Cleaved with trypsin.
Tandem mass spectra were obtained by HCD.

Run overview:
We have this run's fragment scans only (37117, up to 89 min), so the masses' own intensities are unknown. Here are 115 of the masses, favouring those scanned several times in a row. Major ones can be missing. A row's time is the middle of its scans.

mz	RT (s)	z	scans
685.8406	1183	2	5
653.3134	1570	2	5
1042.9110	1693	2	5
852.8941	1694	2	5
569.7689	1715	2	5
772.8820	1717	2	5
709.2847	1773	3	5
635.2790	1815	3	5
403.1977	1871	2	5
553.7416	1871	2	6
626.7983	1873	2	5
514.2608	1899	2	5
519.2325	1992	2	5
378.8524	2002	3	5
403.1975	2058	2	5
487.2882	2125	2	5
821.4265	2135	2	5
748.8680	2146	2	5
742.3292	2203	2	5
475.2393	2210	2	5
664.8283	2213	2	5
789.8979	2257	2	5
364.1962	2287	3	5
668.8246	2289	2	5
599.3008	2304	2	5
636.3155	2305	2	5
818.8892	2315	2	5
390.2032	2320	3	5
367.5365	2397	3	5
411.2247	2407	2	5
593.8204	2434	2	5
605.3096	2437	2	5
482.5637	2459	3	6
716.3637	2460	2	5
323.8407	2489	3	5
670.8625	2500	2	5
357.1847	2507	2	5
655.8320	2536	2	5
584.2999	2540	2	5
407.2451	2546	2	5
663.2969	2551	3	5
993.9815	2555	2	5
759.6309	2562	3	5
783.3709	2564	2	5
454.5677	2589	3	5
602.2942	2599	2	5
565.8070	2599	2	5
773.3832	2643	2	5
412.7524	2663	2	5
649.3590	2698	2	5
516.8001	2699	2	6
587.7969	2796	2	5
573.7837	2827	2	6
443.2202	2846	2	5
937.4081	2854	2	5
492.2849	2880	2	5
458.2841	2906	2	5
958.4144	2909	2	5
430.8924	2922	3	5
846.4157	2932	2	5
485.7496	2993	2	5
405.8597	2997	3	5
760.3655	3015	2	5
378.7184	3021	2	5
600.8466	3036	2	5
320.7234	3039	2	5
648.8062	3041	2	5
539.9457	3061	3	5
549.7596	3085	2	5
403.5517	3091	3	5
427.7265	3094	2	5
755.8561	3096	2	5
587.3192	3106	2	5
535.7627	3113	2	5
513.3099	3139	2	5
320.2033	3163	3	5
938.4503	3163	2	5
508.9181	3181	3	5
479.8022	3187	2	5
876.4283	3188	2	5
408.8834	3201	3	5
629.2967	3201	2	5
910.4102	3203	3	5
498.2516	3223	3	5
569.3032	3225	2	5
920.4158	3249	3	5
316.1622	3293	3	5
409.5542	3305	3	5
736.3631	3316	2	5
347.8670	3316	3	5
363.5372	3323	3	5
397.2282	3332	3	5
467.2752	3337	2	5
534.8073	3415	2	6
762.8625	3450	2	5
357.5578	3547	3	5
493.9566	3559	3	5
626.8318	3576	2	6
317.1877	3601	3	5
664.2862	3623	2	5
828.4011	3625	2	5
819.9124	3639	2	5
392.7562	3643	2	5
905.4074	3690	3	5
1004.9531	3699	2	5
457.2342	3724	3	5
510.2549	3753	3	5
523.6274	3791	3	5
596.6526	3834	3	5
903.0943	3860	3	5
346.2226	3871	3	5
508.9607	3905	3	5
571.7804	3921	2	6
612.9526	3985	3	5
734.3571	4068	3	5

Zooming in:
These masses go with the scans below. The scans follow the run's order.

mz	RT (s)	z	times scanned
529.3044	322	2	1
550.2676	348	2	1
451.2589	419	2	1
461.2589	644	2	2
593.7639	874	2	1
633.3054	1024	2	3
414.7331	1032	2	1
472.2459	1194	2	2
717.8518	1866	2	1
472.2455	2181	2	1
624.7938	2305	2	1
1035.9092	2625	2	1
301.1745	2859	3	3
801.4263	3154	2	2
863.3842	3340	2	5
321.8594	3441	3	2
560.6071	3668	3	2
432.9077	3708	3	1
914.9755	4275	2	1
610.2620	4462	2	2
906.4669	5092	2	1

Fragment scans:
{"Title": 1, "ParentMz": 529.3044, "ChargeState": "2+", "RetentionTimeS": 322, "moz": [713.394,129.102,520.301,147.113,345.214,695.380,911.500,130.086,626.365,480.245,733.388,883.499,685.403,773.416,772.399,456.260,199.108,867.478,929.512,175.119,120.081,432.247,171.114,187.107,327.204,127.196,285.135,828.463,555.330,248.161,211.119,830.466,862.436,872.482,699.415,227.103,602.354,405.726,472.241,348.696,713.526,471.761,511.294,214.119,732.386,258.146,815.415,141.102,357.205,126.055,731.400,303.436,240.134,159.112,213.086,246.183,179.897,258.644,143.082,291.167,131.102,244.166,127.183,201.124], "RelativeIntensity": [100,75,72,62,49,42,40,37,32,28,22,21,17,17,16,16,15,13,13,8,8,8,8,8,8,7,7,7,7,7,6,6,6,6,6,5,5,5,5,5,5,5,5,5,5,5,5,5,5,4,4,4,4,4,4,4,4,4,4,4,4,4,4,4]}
Ranked matches:
  ARVEVASPTK [0.99]
What each peak is:
mz,ion
147.11,y1
248.16,y2
345.21,y3
432.25,y4
602.35,y6
731.40,y7
830.47,y8
456.26,b4
555.33,b5
626.37,b6
713.39,b7
357.21,b7^2
405.73,b8^2
911.50,b9
129.10,y1-H2O
130.09,y1-NH3
327.20,y3-H2O
211.12,b2-NH3
695.38,b7-H2O
348.70,b7-NH3^2
685.40,a7
883.50,a9
520.30,precursor-H2O^2
171.11,VA internal
199.11,PT internal
240.13,VAS-H2O internal
258.15,VAS internal

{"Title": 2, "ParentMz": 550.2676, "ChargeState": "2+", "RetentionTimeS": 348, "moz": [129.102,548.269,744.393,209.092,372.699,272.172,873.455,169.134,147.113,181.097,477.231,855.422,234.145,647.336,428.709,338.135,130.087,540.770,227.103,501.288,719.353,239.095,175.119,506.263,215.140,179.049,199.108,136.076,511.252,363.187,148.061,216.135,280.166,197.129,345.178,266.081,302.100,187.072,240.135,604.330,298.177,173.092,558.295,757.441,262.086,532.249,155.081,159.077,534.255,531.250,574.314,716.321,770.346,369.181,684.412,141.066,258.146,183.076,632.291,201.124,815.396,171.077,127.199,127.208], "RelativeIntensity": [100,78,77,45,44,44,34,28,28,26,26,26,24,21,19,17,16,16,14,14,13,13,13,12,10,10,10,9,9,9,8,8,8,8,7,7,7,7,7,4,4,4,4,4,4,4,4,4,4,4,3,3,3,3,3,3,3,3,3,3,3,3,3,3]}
Ranked matches:
  EPEPVANESK [0.99]
What each peak is:
mz,ion
147.11,y1
234.15,y2
363.19,y3
477.23,y4
548.27,y5
647.34,y6
744.39,y7
372.70,y7^2
227.10,b2
129.10,y1-H2O
130.09,y1-NH3
216.14,y2-H2O
345.18,y3-H2O
855.42,y8-H2O
428.71,y8-NH3^2
209.09,b2-H2O
338.14,b3-H2O
534.26,b5-H2O
199.11,a2
169.13,PV-CO internal
197.13,PV internal
511.25,PVANE internal

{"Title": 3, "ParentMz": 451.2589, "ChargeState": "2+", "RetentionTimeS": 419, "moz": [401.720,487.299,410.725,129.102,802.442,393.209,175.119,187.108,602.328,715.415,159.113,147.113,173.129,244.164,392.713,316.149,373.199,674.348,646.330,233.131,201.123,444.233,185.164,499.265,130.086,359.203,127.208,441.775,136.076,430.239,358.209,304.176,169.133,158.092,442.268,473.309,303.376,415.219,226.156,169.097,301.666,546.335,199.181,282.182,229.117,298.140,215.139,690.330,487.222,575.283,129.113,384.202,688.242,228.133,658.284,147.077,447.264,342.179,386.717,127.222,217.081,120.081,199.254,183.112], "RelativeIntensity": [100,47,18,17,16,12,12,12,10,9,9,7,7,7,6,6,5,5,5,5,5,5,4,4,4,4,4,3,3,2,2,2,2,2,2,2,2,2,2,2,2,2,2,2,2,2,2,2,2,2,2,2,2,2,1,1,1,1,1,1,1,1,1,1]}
Ranked matches:
  VSLDPSKR [0.95]
What each peak is:
mz,ion
175.12,y1
487.30,y4
602.33,y5
301.67,y5^2
715.42,y6
358.21,y6^2
802.44,y7
401.72,y7^2
187.11,b2
415.22,b4
158.09,y1-NH3
393.21,y7-NH3^2
169.10,b2-H2O
282.18,b3-H2O
159.11,a2
173.13,SL-CO internal
183.11,SL-H2O internal
201.12,SL internal
229.12,LD internal
298.14,SLD-H2O internal
316.15,SLD internal
129.11,imm(R)

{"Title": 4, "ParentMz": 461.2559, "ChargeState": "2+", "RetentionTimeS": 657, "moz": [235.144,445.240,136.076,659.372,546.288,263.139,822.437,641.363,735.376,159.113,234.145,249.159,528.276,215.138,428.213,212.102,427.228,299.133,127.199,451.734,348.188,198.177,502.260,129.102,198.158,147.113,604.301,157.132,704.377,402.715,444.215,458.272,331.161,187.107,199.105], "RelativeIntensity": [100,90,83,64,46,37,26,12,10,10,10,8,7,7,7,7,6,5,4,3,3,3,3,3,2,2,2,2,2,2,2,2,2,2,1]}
Ranked matches:
  VYITPNSK [0.99]
What each peak is:
mz,ion
147.11,y1
234.15,y2
348.19,y3
445.24,y4
546.29,y5
659.37,y6
822.44,y7
263.14,b2
129.10,y1-H2O
331.16,y3-NH3
427.23,y4-H2O
428.21,y4-NH3
528.28,y5-H2O
641.36,y6-H2O
402.72,y7-H2O^2
235.14,a2
212.10,PN internal
215.14,IT internal
299.13,PNS internal
136.08,imm(Y)

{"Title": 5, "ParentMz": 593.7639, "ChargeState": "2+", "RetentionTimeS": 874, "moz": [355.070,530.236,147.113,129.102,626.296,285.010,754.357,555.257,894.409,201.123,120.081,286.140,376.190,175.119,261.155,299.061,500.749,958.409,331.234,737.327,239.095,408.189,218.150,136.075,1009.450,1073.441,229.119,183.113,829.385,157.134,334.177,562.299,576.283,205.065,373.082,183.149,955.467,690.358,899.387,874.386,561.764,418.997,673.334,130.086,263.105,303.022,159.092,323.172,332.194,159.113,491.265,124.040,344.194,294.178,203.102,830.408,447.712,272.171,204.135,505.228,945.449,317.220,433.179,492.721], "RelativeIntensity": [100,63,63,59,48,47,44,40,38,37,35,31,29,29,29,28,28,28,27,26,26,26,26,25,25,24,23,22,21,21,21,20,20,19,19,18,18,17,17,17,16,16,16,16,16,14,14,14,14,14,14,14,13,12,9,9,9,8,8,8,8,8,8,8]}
Ranked matches:
  LDGM(+15.99)QAFM(+15.99)GGK [0.99]
What each peak is:
mz,ion
147.11,y1
204.14,y2
261.16,y3
408.19,y4
555.26,y5
626.30,y6
754.36,y7
958.41,y9
1073.44,y10
229.12,b2
286.14,b3
433.18,b4
129.10,y1-H2O
130.09,y1-NH3
344.19,y4-CH4SO
491.27,y5-CH4SO
562.30,y6-CH4SO
690.36,y7-CH4SO
737.33,y7-NH3
894.41,y9-CH4SO
201.12,a2
561.76,precursor-CH4SO^2
120.08,imm(F)

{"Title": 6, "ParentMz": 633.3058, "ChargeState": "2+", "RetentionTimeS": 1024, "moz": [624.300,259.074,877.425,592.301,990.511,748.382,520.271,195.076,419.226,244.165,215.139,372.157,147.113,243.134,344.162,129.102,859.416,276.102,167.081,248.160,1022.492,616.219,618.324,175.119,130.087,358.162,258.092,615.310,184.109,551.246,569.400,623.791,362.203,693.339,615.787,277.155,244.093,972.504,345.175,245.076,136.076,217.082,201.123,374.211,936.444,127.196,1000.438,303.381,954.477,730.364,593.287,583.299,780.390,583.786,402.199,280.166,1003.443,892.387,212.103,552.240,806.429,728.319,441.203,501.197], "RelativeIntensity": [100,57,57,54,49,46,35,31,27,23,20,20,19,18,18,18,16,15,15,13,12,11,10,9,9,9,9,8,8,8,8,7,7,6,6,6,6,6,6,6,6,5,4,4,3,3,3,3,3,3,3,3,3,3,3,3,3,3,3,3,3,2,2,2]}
Ranked matches:
  QM(+15.99)IEDLTGNTK [0.99]
What each peak is:
mz,ion
147.11,y1
248.16,y2
362.20,y3
419.23,y4
520.27,y5
748.38,y7
877.43,y8
990.51,y9
276.10,b2
129.10,y1-H2O
130.09,y1-NH3
345.18,y3-NH3
402.20,y4-NH3
730.36,y7-H2O
859.42,y8-H2O
972.50,y9-H2O
212.10,b2-CH4SO
258.09,b2-H2O
259.07,b2-NH3
372.16,b3-NH3
501.20,b4-NH3
728.32,b6-H2O
1000.44,b9-H2O
624.30,precursor-H2O^2
215.14,LT internal
217.08,ED-CO internal
243.13,IE internal
245.08,ED internal
358.16,IED internal

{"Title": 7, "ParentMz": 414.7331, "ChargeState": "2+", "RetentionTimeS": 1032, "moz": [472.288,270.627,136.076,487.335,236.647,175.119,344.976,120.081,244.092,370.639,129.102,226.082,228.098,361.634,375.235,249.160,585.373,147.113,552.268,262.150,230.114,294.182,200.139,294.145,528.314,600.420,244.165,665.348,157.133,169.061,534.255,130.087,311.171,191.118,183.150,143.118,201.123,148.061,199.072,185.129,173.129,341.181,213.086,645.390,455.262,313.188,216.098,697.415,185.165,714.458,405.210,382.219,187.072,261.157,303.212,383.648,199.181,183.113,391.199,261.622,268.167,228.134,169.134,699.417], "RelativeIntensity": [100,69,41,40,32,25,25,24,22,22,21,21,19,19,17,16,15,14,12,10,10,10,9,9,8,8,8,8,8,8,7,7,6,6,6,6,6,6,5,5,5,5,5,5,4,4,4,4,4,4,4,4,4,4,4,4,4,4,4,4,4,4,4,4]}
Ranked matches:
  ENLPLSR [0.99]
What each peak is:
mz,ion
175.12,y1
262.15,y2
375.24,y3
472.29,y4
236.65,y4^2
585.37,y5
699.42,y6
244.09,b2
455.26,y4-NH3
228.13,y4-NH3^2
226.08,b2-H2O
216.10,a2

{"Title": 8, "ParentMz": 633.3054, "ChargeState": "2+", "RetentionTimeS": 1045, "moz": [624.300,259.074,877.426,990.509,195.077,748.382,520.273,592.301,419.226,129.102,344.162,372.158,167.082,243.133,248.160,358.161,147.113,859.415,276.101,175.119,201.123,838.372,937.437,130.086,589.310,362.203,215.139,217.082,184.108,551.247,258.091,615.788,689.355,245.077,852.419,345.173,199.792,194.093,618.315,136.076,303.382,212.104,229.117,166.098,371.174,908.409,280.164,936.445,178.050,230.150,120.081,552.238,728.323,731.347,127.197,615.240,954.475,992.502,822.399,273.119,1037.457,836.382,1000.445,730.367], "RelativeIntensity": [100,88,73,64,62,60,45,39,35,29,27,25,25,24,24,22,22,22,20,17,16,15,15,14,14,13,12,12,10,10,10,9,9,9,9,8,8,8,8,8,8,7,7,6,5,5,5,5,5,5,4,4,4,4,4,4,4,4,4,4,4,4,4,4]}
The same precursor as scan 6 and at about the same time. Recurring here: scan 6's y1, y2, y3, y4, y5, y7, y8 and y9.
Ranked matches:
  QM(+15.99)IEDLTGNTK [0.99]
What each peak is:
mz,ion
147.11,y1
248.16,y2
362.20,y3
419.23,y4
520.27,y5
748.38,y7
877.43,y8
990.51,y9
276.10,b2
129.10,y1-H2O
130.09,y1-NH3
230.15,y2-H2O
345.17,y3-NH3
730.37,y7-H2O
859.42,y8-H2O
212.10,b2-CH4SO
258.09,b2-H2O
259.07,b2-NH3
371.17,b3-H2O
372.16,b3-NH3
615.24,b5-H2O
728.32,b6-H2O
1000.45,b9-H2O
624.30,precursor-H2O^2
201.12,DL-CO internal
215.14,LT internal
217.08,ED-CO internal
229.12,DL internal
243.13,IE internal
245.08,ED internal
273.12,TGN internal
358.16,IED internal

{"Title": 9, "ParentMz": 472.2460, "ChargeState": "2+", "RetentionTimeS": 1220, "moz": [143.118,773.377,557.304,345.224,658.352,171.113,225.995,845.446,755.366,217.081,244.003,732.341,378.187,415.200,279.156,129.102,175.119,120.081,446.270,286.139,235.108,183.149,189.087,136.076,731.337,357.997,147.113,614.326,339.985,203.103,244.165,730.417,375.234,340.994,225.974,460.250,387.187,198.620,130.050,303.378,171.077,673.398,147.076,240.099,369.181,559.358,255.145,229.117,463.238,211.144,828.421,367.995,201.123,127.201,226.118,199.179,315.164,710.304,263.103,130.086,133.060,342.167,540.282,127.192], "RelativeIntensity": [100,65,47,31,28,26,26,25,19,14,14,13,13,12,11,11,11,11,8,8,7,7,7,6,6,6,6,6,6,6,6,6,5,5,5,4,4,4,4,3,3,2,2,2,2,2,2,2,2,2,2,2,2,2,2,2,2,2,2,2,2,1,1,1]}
Ranked matches:
  GIDTPDGLR [0.99]
What each peak is:
mz,ion
175.12,y1
345.22,y3
460.25,y4
557.30,y5
279.16,y5^2
658.35,y6
773.38,y7
171.11,b2
286.14,b3
387.19,b4
540.28,y5-NH3
755.37,y7-H2O
378.19,y7-H2O^2
143.12,a2
463.24,precursor-H2O^2
189.09,DT-CO internal
201.12,ID-CO internal
217.08,DT internal
229.12,ID internal

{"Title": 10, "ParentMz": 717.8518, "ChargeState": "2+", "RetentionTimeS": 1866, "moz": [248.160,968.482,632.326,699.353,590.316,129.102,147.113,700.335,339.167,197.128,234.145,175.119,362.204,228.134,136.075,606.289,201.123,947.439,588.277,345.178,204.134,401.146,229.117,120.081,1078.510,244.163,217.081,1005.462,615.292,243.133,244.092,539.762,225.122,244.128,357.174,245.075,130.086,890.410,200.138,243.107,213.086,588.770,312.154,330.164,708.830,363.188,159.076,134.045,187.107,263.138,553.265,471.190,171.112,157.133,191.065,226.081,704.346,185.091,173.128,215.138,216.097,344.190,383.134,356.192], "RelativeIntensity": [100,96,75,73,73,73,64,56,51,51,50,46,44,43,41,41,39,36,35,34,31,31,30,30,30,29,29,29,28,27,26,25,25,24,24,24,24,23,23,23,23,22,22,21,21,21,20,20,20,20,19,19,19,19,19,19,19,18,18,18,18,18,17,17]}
Ranked matches:
  NLEVQM(+15.99)NNLESK [0.99]
What each peak is:
mz,ion
147.11,y1
234.15,y2
363.19,y3
590.32,y5
1078.51,y9
539.76,y9^2
228.13,b2
357.17,b3
129.10,y1-H2O
130.09,y1-NH3
345.18,y3-H2O
339.17,b3-H2O
200.14,a2
312.15,LES-H2O internal
330.16,LES internal

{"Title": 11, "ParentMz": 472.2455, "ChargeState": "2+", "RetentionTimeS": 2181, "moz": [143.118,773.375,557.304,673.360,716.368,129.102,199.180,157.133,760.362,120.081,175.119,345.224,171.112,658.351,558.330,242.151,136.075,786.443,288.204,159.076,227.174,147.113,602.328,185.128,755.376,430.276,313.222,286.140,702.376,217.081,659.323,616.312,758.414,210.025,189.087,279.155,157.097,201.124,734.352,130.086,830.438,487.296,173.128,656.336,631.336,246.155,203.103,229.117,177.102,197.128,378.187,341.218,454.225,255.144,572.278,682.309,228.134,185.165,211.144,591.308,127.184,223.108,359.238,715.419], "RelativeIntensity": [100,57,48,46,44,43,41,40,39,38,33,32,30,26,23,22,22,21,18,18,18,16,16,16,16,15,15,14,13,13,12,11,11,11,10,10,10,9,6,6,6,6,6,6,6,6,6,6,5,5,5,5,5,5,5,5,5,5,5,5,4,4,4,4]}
Same precursor as scan 9, but 16 min later. The peaks in common include scan 9's b2, b3, y1, y3, y5, y5^2, y6 and y7.
Ranked matches:
  GIDTPDGLR [0.99]
What each peak is:
mz,ion
175.12,y1
288.20,y2
345.22,y3
557.30,y5
279.16,y5^2
658.35,y6
773.38,y7
171.11,b2
286.14,b3
378.19,y7-H2O^2
143.12,a2
Probably co-isolated: TGLDQAIAR (2+, m/z 472.76): b2 159.08, y2 246.16, y3 359.24, y4 430.28, y6 673.36, y7 786.44

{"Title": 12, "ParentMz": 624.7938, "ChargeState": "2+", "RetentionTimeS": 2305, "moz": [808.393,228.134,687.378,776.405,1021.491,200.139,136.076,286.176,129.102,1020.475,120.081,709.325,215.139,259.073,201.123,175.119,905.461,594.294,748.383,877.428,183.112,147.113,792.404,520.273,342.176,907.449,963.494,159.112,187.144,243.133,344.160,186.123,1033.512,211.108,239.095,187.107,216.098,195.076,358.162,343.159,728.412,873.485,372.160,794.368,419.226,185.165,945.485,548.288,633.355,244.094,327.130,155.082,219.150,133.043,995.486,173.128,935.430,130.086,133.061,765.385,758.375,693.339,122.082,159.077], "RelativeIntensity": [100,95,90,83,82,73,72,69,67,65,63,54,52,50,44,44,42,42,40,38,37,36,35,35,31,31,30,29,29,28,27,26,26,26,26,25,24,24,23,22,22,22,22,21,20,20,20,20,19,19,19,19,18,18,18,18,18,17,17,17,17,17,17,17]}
Compared with scan 8, the neutral mass is about 17.02 Da lighter. Shared peaks include that scan's y1, y4, y5, y7 and y8. Shifted by that mass: scan 8's b2 to 259.07.
Ranked matches:
  (-17.03)-QM(+15.99)IEDLTGNTK [0.90]
What each peak is:
mz,ion
147.11,y1
419.23,y4
520.27,y5
633.36,y6
748.38,y7
877.43,y8
259.07,b2
372.16,b3
129.10,y1-H2O
130.09,y1-NH3
195.08,b2-CH4SO
344.16,a3

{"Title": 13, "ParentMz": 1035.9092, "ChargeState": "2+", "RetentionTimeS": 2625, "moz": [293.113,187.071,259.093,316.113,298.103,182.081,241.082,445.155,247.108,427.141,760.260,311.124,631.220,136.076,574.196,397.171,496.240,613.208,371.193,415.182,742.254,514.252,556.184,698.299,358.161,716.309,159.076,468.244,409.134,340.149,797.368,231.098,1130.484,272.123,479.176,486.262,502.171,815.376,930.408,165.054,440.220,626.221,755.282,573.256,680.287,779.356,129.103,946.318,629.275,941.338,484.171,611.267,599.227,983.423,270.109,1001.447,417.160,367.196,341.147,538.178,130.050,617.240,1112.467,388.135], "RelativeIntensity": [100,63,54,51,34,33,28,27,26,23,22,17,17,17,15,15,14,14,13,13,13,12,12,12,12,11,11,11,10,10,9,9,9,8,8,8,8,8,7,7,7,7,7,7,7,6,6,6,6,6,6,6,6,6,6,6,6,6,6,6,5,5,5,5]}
Ranked matches:
  EEVGVDSVDAEGEEEGEEY [0.99]
What each peak is:
mz,ion
182.08,y1
311.12,y2
755.28,y6
941.34,y8
259.09,b2
358.16,b3
415.18,b4
514.25,b5
629.28,b6
716.31,b7
815.38,b8
930.41,b9
1001.45,b10
1130.48,b11
293.11,y2-H2O
479.18,y4-H2O
241.08,b2-H2O
340.15,b3-H2O
397.17,b4-H2O
496.24,b5-H2O
611.27,b6-H2O
698.30,b7-H2O
797.37,b8-H2O
983.42,b10-H2O
1112.47,b11-H2O
231.10,a2
159.08,DA-CO internal
187.07,DA internal
272.12,GVD internal
298.10,DAE-H2O internal
316.11,DAE internal
371.19,VGVD internal
388.14,EEE internal
417.16,DSVD internal
445.16,EGEE internal
136.08,imm(Y)

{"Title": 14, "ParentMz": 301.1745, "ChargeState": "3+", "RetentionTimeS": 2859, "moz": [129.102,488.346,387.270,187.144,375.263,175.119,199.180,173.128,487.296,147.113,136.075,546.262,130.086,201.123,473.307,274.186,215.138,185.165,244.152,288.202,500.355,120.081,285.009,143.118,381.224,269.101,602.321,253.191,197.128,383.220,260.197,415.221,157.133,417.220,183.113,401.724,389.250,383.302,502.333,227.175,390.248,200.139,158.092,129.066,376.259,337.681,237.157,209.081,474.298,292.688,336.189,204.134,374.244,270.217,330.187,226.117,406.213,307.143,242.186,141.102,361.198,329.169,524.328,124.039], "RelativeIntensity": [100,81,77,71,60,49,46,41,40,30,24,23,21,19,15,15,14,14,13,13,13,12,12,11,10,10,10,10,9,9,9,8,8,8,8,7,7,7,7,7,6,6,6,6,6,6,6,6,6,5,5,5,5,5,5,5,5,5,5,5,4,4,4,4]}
The same neutral mass as scan 3, in a different charge state, but 41 min later. The peaks in common include scan 3's b4, y1, y4, y5 and y7^2.
Ranked matches:
  VSLDPSKR [0.90]
What each peak is:
mz,ion
175.12,y1
390.25,y3
487.30,y4
244.15,y4^2
602.32,y5
401.72,y7^2
415.22,b4
158.09,y1-NH3

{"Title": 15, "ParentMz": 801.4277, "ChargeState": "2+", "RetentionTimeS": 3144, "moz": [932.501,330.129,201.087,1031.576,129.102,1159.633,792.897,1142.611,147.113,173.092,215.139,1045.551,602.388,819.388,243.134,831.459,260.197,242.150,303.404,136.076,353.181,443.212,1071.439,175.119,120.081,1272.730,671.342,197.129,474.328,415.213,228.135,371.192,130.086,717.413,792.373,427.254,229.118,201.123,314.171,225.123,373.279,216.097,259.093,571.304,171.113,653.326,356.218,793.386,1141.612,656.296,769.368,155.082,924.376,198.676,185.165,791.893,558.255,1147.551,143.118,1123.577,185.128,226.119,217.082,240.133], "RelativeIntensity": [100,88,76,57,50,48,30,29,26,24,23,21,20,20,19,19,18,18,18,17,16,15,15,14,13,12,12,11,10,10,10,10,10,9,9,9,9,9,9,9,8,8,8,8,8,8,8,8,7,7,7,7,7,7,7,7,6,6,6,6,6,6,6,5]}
Ranked matches:
  AEEIQVTNDGATILK [0.99]
What each peak is:
mz,ion
147.11,y1
260.20,y2
373.28,y3
474.33,y4
602.39,y6
717.41,y7
831.46,y8
932.50,y9
1031.58,y10
1159.63,y11
1272.73,y12
201.09,b2
330.13,b3
443.21,b4
129.10,y1-H2O
130.09,y1-NH3
1141.61,y11-H2O
1142.61,y11-NH3
173.09,a2
197.13,TI-H2O internal
201.12,VT internal
215.14,TI internal
216.10,TN internal
225.12,EI-H2O internal
228.14,QV internal
242.15,IQ internal
243.13,EI internal
259.09,EE internal
353.18,EIQ-H2O internal
371.19,EIQ internal

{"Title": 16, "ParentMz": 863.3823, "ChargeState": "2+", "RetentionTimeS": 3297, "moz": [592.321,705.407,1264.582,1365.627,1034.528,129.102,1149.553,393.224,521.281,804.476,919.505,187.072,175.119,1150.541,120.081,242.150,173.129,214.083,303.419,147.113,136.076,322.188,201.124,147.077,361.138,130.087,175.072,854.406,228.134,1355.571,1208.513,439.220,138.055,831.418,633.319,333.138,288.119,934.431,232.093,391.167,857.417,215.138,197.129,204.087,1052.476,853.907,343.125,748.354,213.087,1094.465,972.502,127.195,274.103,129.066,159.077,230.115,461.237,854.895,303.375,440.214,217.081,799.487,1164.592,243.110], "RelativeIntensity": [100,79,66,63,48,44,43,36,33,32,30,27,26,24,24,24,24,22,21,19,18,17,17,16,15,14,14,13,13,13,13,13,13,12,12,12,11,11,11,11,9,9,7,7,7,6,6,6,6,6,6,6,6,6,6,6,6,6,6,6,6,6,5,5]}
Ranked matches:
  GAIQ(+0.98)FNC(+57.02)WDTAGQEK [0.80]
  GAIQFNC(+57.02)WDTAGQEK as its M+1 isotope [0.10]
What each peak is, assuming the first:
mz,ion
147.11,y1
461.24,y4
633.32,y6
748.35,y7
934.43,y8
1094.47,y9
1208.51,y10
1355.57,y11
129.07,b2
242.15,b3
129.10,y1-H2O
130.09,y1-NH3
120.08,imm(F)

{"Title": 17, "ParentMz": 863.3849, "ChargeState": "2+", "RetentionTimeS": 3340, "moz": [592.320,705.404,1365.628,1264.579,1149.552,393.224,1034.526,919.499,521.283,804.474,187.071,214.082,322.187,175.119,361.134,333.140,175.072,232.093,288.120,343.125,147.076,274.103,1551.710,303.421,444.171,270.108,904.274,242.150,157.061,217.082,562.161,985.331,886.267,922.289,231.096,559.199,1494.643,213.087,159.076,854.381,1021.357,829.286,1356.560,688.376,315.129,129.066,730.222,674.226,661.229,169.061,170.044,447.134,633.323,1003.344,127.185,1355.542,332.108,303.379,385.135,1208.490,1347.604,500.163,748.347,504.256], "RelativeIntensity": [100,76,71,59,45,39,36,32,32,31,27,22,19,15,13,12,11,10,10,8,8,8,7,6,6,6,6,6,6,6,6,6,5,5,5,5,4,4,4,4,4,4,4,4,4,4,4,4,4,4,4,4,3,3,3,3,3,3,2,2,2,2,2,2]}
Ranked matches:
  GAIQFN(+0.98)C(+57.02)WDTAGQEK [0.20]
  GAIQ(+0.98)FNC(+57.02)WDTAGQEK [0.05]
What each peak is, assuming the first:
mz,ion
633.32,y6
748.35,y7
1356.56,y11
129.07,b2
242.15,b3
854.38,precursor-H2O^2

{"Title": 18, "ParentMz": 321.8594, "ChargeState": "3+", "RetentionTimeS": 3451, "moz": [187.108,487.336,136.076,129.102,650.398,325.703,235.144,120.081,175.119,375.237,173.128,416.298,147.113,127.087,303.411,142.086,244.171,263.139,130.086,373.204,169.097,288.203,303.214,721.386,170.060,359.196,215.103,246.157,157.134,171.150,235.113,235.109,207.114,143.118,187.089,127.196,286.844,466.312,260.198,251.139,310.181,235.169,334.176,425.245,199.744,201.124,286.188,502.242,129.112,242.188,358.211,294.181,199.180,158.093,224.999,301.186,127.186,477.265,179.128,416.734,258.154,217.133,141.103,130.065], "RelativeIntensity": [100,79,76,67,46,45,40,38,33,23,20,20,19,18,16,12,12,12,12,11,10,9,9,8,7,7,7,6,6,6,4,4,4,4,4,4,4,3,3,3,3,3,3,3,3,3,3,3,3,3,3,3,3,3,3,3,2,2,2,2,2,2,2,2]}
Ranked matches:
  DVVYALKR [0.99]
What each peak is:
mz,ion
175.12,y1
303.21,y2
416.30,y3
487.34,y4
244.17,y4^2
650.40,y5
325.70,y5^2
375.24,y6^2
215.10,b2
158.09,y1-NH3
286.19,y2-NH3
187.11,a2
207.11,YA-CO internal
235.11,YA internal
235.14,VY-CO internal
242.19,LK internal
263.14,VY internal
334.18,VYA internal
129.11,imm(R)
136.08,imm(Y)

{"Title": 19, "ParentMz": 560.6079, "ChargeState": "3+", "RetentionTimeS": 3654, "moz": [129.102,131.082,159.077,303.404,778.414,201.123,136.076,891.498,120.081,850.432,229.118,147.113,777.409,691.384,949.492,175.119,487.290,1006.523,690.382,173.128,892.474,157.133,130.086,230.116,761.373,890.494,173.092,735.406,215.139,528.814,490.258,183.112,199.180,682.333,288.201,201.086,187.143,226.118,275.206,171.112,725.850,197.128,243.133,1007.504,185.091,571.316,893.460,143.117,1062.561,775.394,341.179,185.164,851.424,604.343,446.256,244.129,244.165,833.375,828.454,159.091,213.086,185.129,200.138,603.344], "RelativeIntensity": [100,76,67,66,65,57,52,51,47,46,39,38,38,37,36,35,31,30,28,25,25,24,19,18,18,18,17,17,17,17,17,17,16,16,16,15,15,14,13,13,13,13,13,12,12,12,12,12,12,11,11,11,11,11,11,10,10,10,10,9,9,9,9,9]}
Ranked matches:
  SAASGDELVDFTPDKK [0.99]
What each peak is:
mz,ion
147.11,y1
275.21,y2
487.29,y4
735.41,y6
850.43,y7
949.49,y8
682.33,y12^2
725.85,y13^2
761.37,y14^2
159.08,b2
230.12,b3
129.10,y1-H2O
130.09,y1-NH3
571.32,y5-NH3
131.08,a2
120.08,imm(F)

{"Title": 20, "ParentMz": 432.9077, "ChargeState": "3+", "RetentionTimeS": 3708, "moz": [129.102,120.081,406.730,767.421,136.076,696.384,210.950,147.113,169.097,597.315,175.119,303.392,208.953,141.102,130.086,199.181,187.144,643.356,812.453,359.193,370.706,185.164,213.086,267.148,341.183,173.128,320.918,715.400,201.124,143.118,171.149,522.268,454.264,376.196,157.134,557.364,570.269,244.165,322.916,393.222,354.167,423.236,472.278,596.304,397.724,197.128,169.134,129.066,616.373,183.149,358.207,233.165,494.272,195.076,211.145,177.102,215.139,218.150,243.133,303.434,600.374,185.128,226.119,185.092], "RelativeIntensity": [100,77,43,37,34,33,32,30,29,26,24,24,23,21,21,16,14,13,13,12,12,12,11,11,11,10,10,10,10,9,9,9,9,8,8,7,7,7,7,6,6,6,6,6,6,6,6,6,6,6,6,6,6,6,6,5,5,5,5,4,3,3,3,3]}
Ranked matches:
  EELIPDKLPDK [0.99]
What each peak is:
mz,ion
147.11,y1
359.19,y3
472.28,y4
600.37,y5
715.40,y6
358.21,y6^2
812.45,y7
406.73,y7^2
129.10,y1-H2O
130.09,y1-NH3
341.18,y3-H2O
454.26,y4-H2O
397.72,y7-H2O^2
354.17,b3-H2O

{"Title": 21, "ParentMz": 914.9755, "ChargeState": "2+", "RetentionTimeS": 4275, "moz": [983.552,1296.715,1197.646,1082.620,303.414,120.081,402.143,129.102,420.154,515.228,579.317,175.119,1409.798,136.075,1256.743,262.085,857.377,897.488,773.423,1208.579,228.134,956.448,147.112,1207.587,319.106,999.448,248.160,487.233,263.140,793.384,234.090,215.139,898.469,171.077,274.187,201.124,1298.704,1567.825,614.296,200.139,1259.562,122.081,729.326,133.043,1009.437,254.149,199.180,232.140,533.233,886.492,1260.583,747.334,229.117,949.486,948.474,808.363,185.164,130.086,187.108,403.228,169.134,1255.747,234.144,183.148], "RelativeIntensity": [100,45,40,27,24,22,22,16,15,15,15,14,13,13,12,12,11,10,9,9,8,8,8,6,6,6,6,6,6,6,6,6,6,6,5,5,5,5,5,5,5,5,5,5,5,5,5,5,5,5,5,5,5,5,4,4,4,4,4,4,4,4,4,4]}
Ranked matches:
  C(+57.02)TGTIVDVPIGEELLGR [0.99]
What each peak is:
mz,ion
175.12,y1
232.14,y2
886.49,y8
983.55,y9
1082.62,y10
1197.65,y11
1296.72,y12
1409.80,y13
262.09,b2
319.11,b3
420.15,b4
533.23,b5
747.33,b7
402.14,b4-H2O
515.23,b5-H2O
614.30,b6-H2O
729.33,b7-H2O
133.04,a1
234.09,a2
215.14,TI internal

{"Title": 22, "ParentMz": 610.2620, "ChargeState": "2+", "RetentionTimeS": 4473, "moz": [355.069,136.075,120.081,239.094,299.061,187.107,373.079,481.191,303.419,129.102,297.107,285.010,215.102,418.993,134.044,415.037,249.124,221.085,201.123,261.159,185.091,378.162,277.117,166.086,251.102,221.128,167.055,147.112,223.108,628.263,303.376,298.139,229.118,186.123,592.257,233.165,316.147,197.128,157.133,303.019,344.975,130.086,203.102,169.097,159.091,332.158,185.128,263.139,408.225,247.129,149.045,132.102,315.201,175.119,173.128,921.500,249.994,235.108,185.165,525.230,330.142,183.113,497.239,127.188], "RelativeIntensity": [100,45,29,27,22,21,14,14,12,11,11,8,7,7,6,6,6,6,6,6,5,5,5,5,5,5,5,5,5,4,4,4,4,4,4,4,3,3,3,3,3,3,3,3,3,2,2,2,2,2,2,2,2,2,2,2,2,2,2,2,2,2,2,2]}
Ranked matches:
  DVTFEFPSYD [0.99]
What each peak is:
mz,ion
134.04,y1
297.11,y2
481.19,y4
628.26,y5
215.10,b2
316.15,b3
592.26,b5
298.14,b3-H2O
187.11,a2
332.16,FPS internal
378.16,TFE internal
525.23,TFEF internal
120.08,imm(F)
136.08,imm(Y)

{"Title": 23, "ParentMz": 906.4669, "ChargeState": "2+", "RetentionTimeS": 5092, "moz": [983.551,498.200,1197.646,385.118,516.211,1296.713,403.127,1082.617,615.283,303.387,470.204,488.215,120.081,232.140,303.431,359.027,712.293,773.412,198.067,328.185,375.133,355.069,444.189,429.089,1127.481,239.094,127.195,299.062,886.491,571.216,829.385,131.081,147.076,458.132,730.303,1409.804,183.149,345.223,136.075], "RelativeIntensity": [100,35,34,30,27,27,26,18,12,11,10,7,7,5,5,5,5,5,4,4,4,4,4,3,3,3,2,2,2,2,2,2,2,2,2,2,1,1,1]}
Compared with scan 21, the neutral mass is about 17.02 Da lighter. The peaks in common include that scan's y2, y8, y9, y10, y11, y12 and y13. Shifted by that mass: scan 21's b4 to 403.13, b5 to 516.21, b7 to 730.30.
Ranked matches:
  C(+39.99)TGTIVDVPIGEELLGR [0.70]
What each peak is:
mz,ion
232.14,y2
345.22,y3
773.41,y7
886.49,y8
983.55,y9
1082.62,y10
1197.65,y11
1296.71,y12
1409.80,y13
403.13,b4
516.21,b5
615.28,b6
730.30,b7
385.12,b4-H2O
498.20,b5-H2O
712.29,b7-H2O
375.13,a4
488.22,a5
328.19,IVD internal

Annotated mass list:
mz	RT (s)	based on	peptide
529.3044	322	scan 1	ARVEVASPTK
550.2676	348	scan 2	EPEPVANESK
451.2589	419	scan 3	VSLDPSKR
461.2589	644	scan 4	VYITPNSK
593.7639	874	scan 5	LDGM(+15.99)QAFM(+15.99)GGK
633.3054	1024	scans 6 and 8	QM(+15.99)IEDLTGNTK
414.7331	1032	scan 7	ENLPLSR
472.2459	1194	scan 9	GIDTPDGLR
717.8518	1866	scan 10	NLEVQM(+15.99)NNLESK
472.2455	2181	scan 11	GIDTPDGLR
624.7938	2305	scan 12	(-17.03)-QM(+15.99)IEDLTGNTK
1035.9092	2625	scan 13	EEVGVDSVDAEGEEEGEEY
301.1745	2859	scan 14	VSLDPSKR
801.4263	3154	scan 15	AEEIQVTNDGATILK
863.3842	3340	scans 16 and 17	GAIQ(+0.98)FNC(+57.02)WDTAGQEK (uncertain)
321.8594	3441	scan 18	DVVYALKR
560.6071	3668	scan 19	SAASGDELVDFTPDKK
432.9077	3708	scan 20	EELIPDKLPDK
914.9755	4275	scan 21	C(+57.02)TGTIVDVPIGEELLGR
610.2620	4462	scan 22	DVTFEFPSYD
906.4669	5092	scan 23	C(+39.99)TGTIVDVPIGEELLGR (uncertain)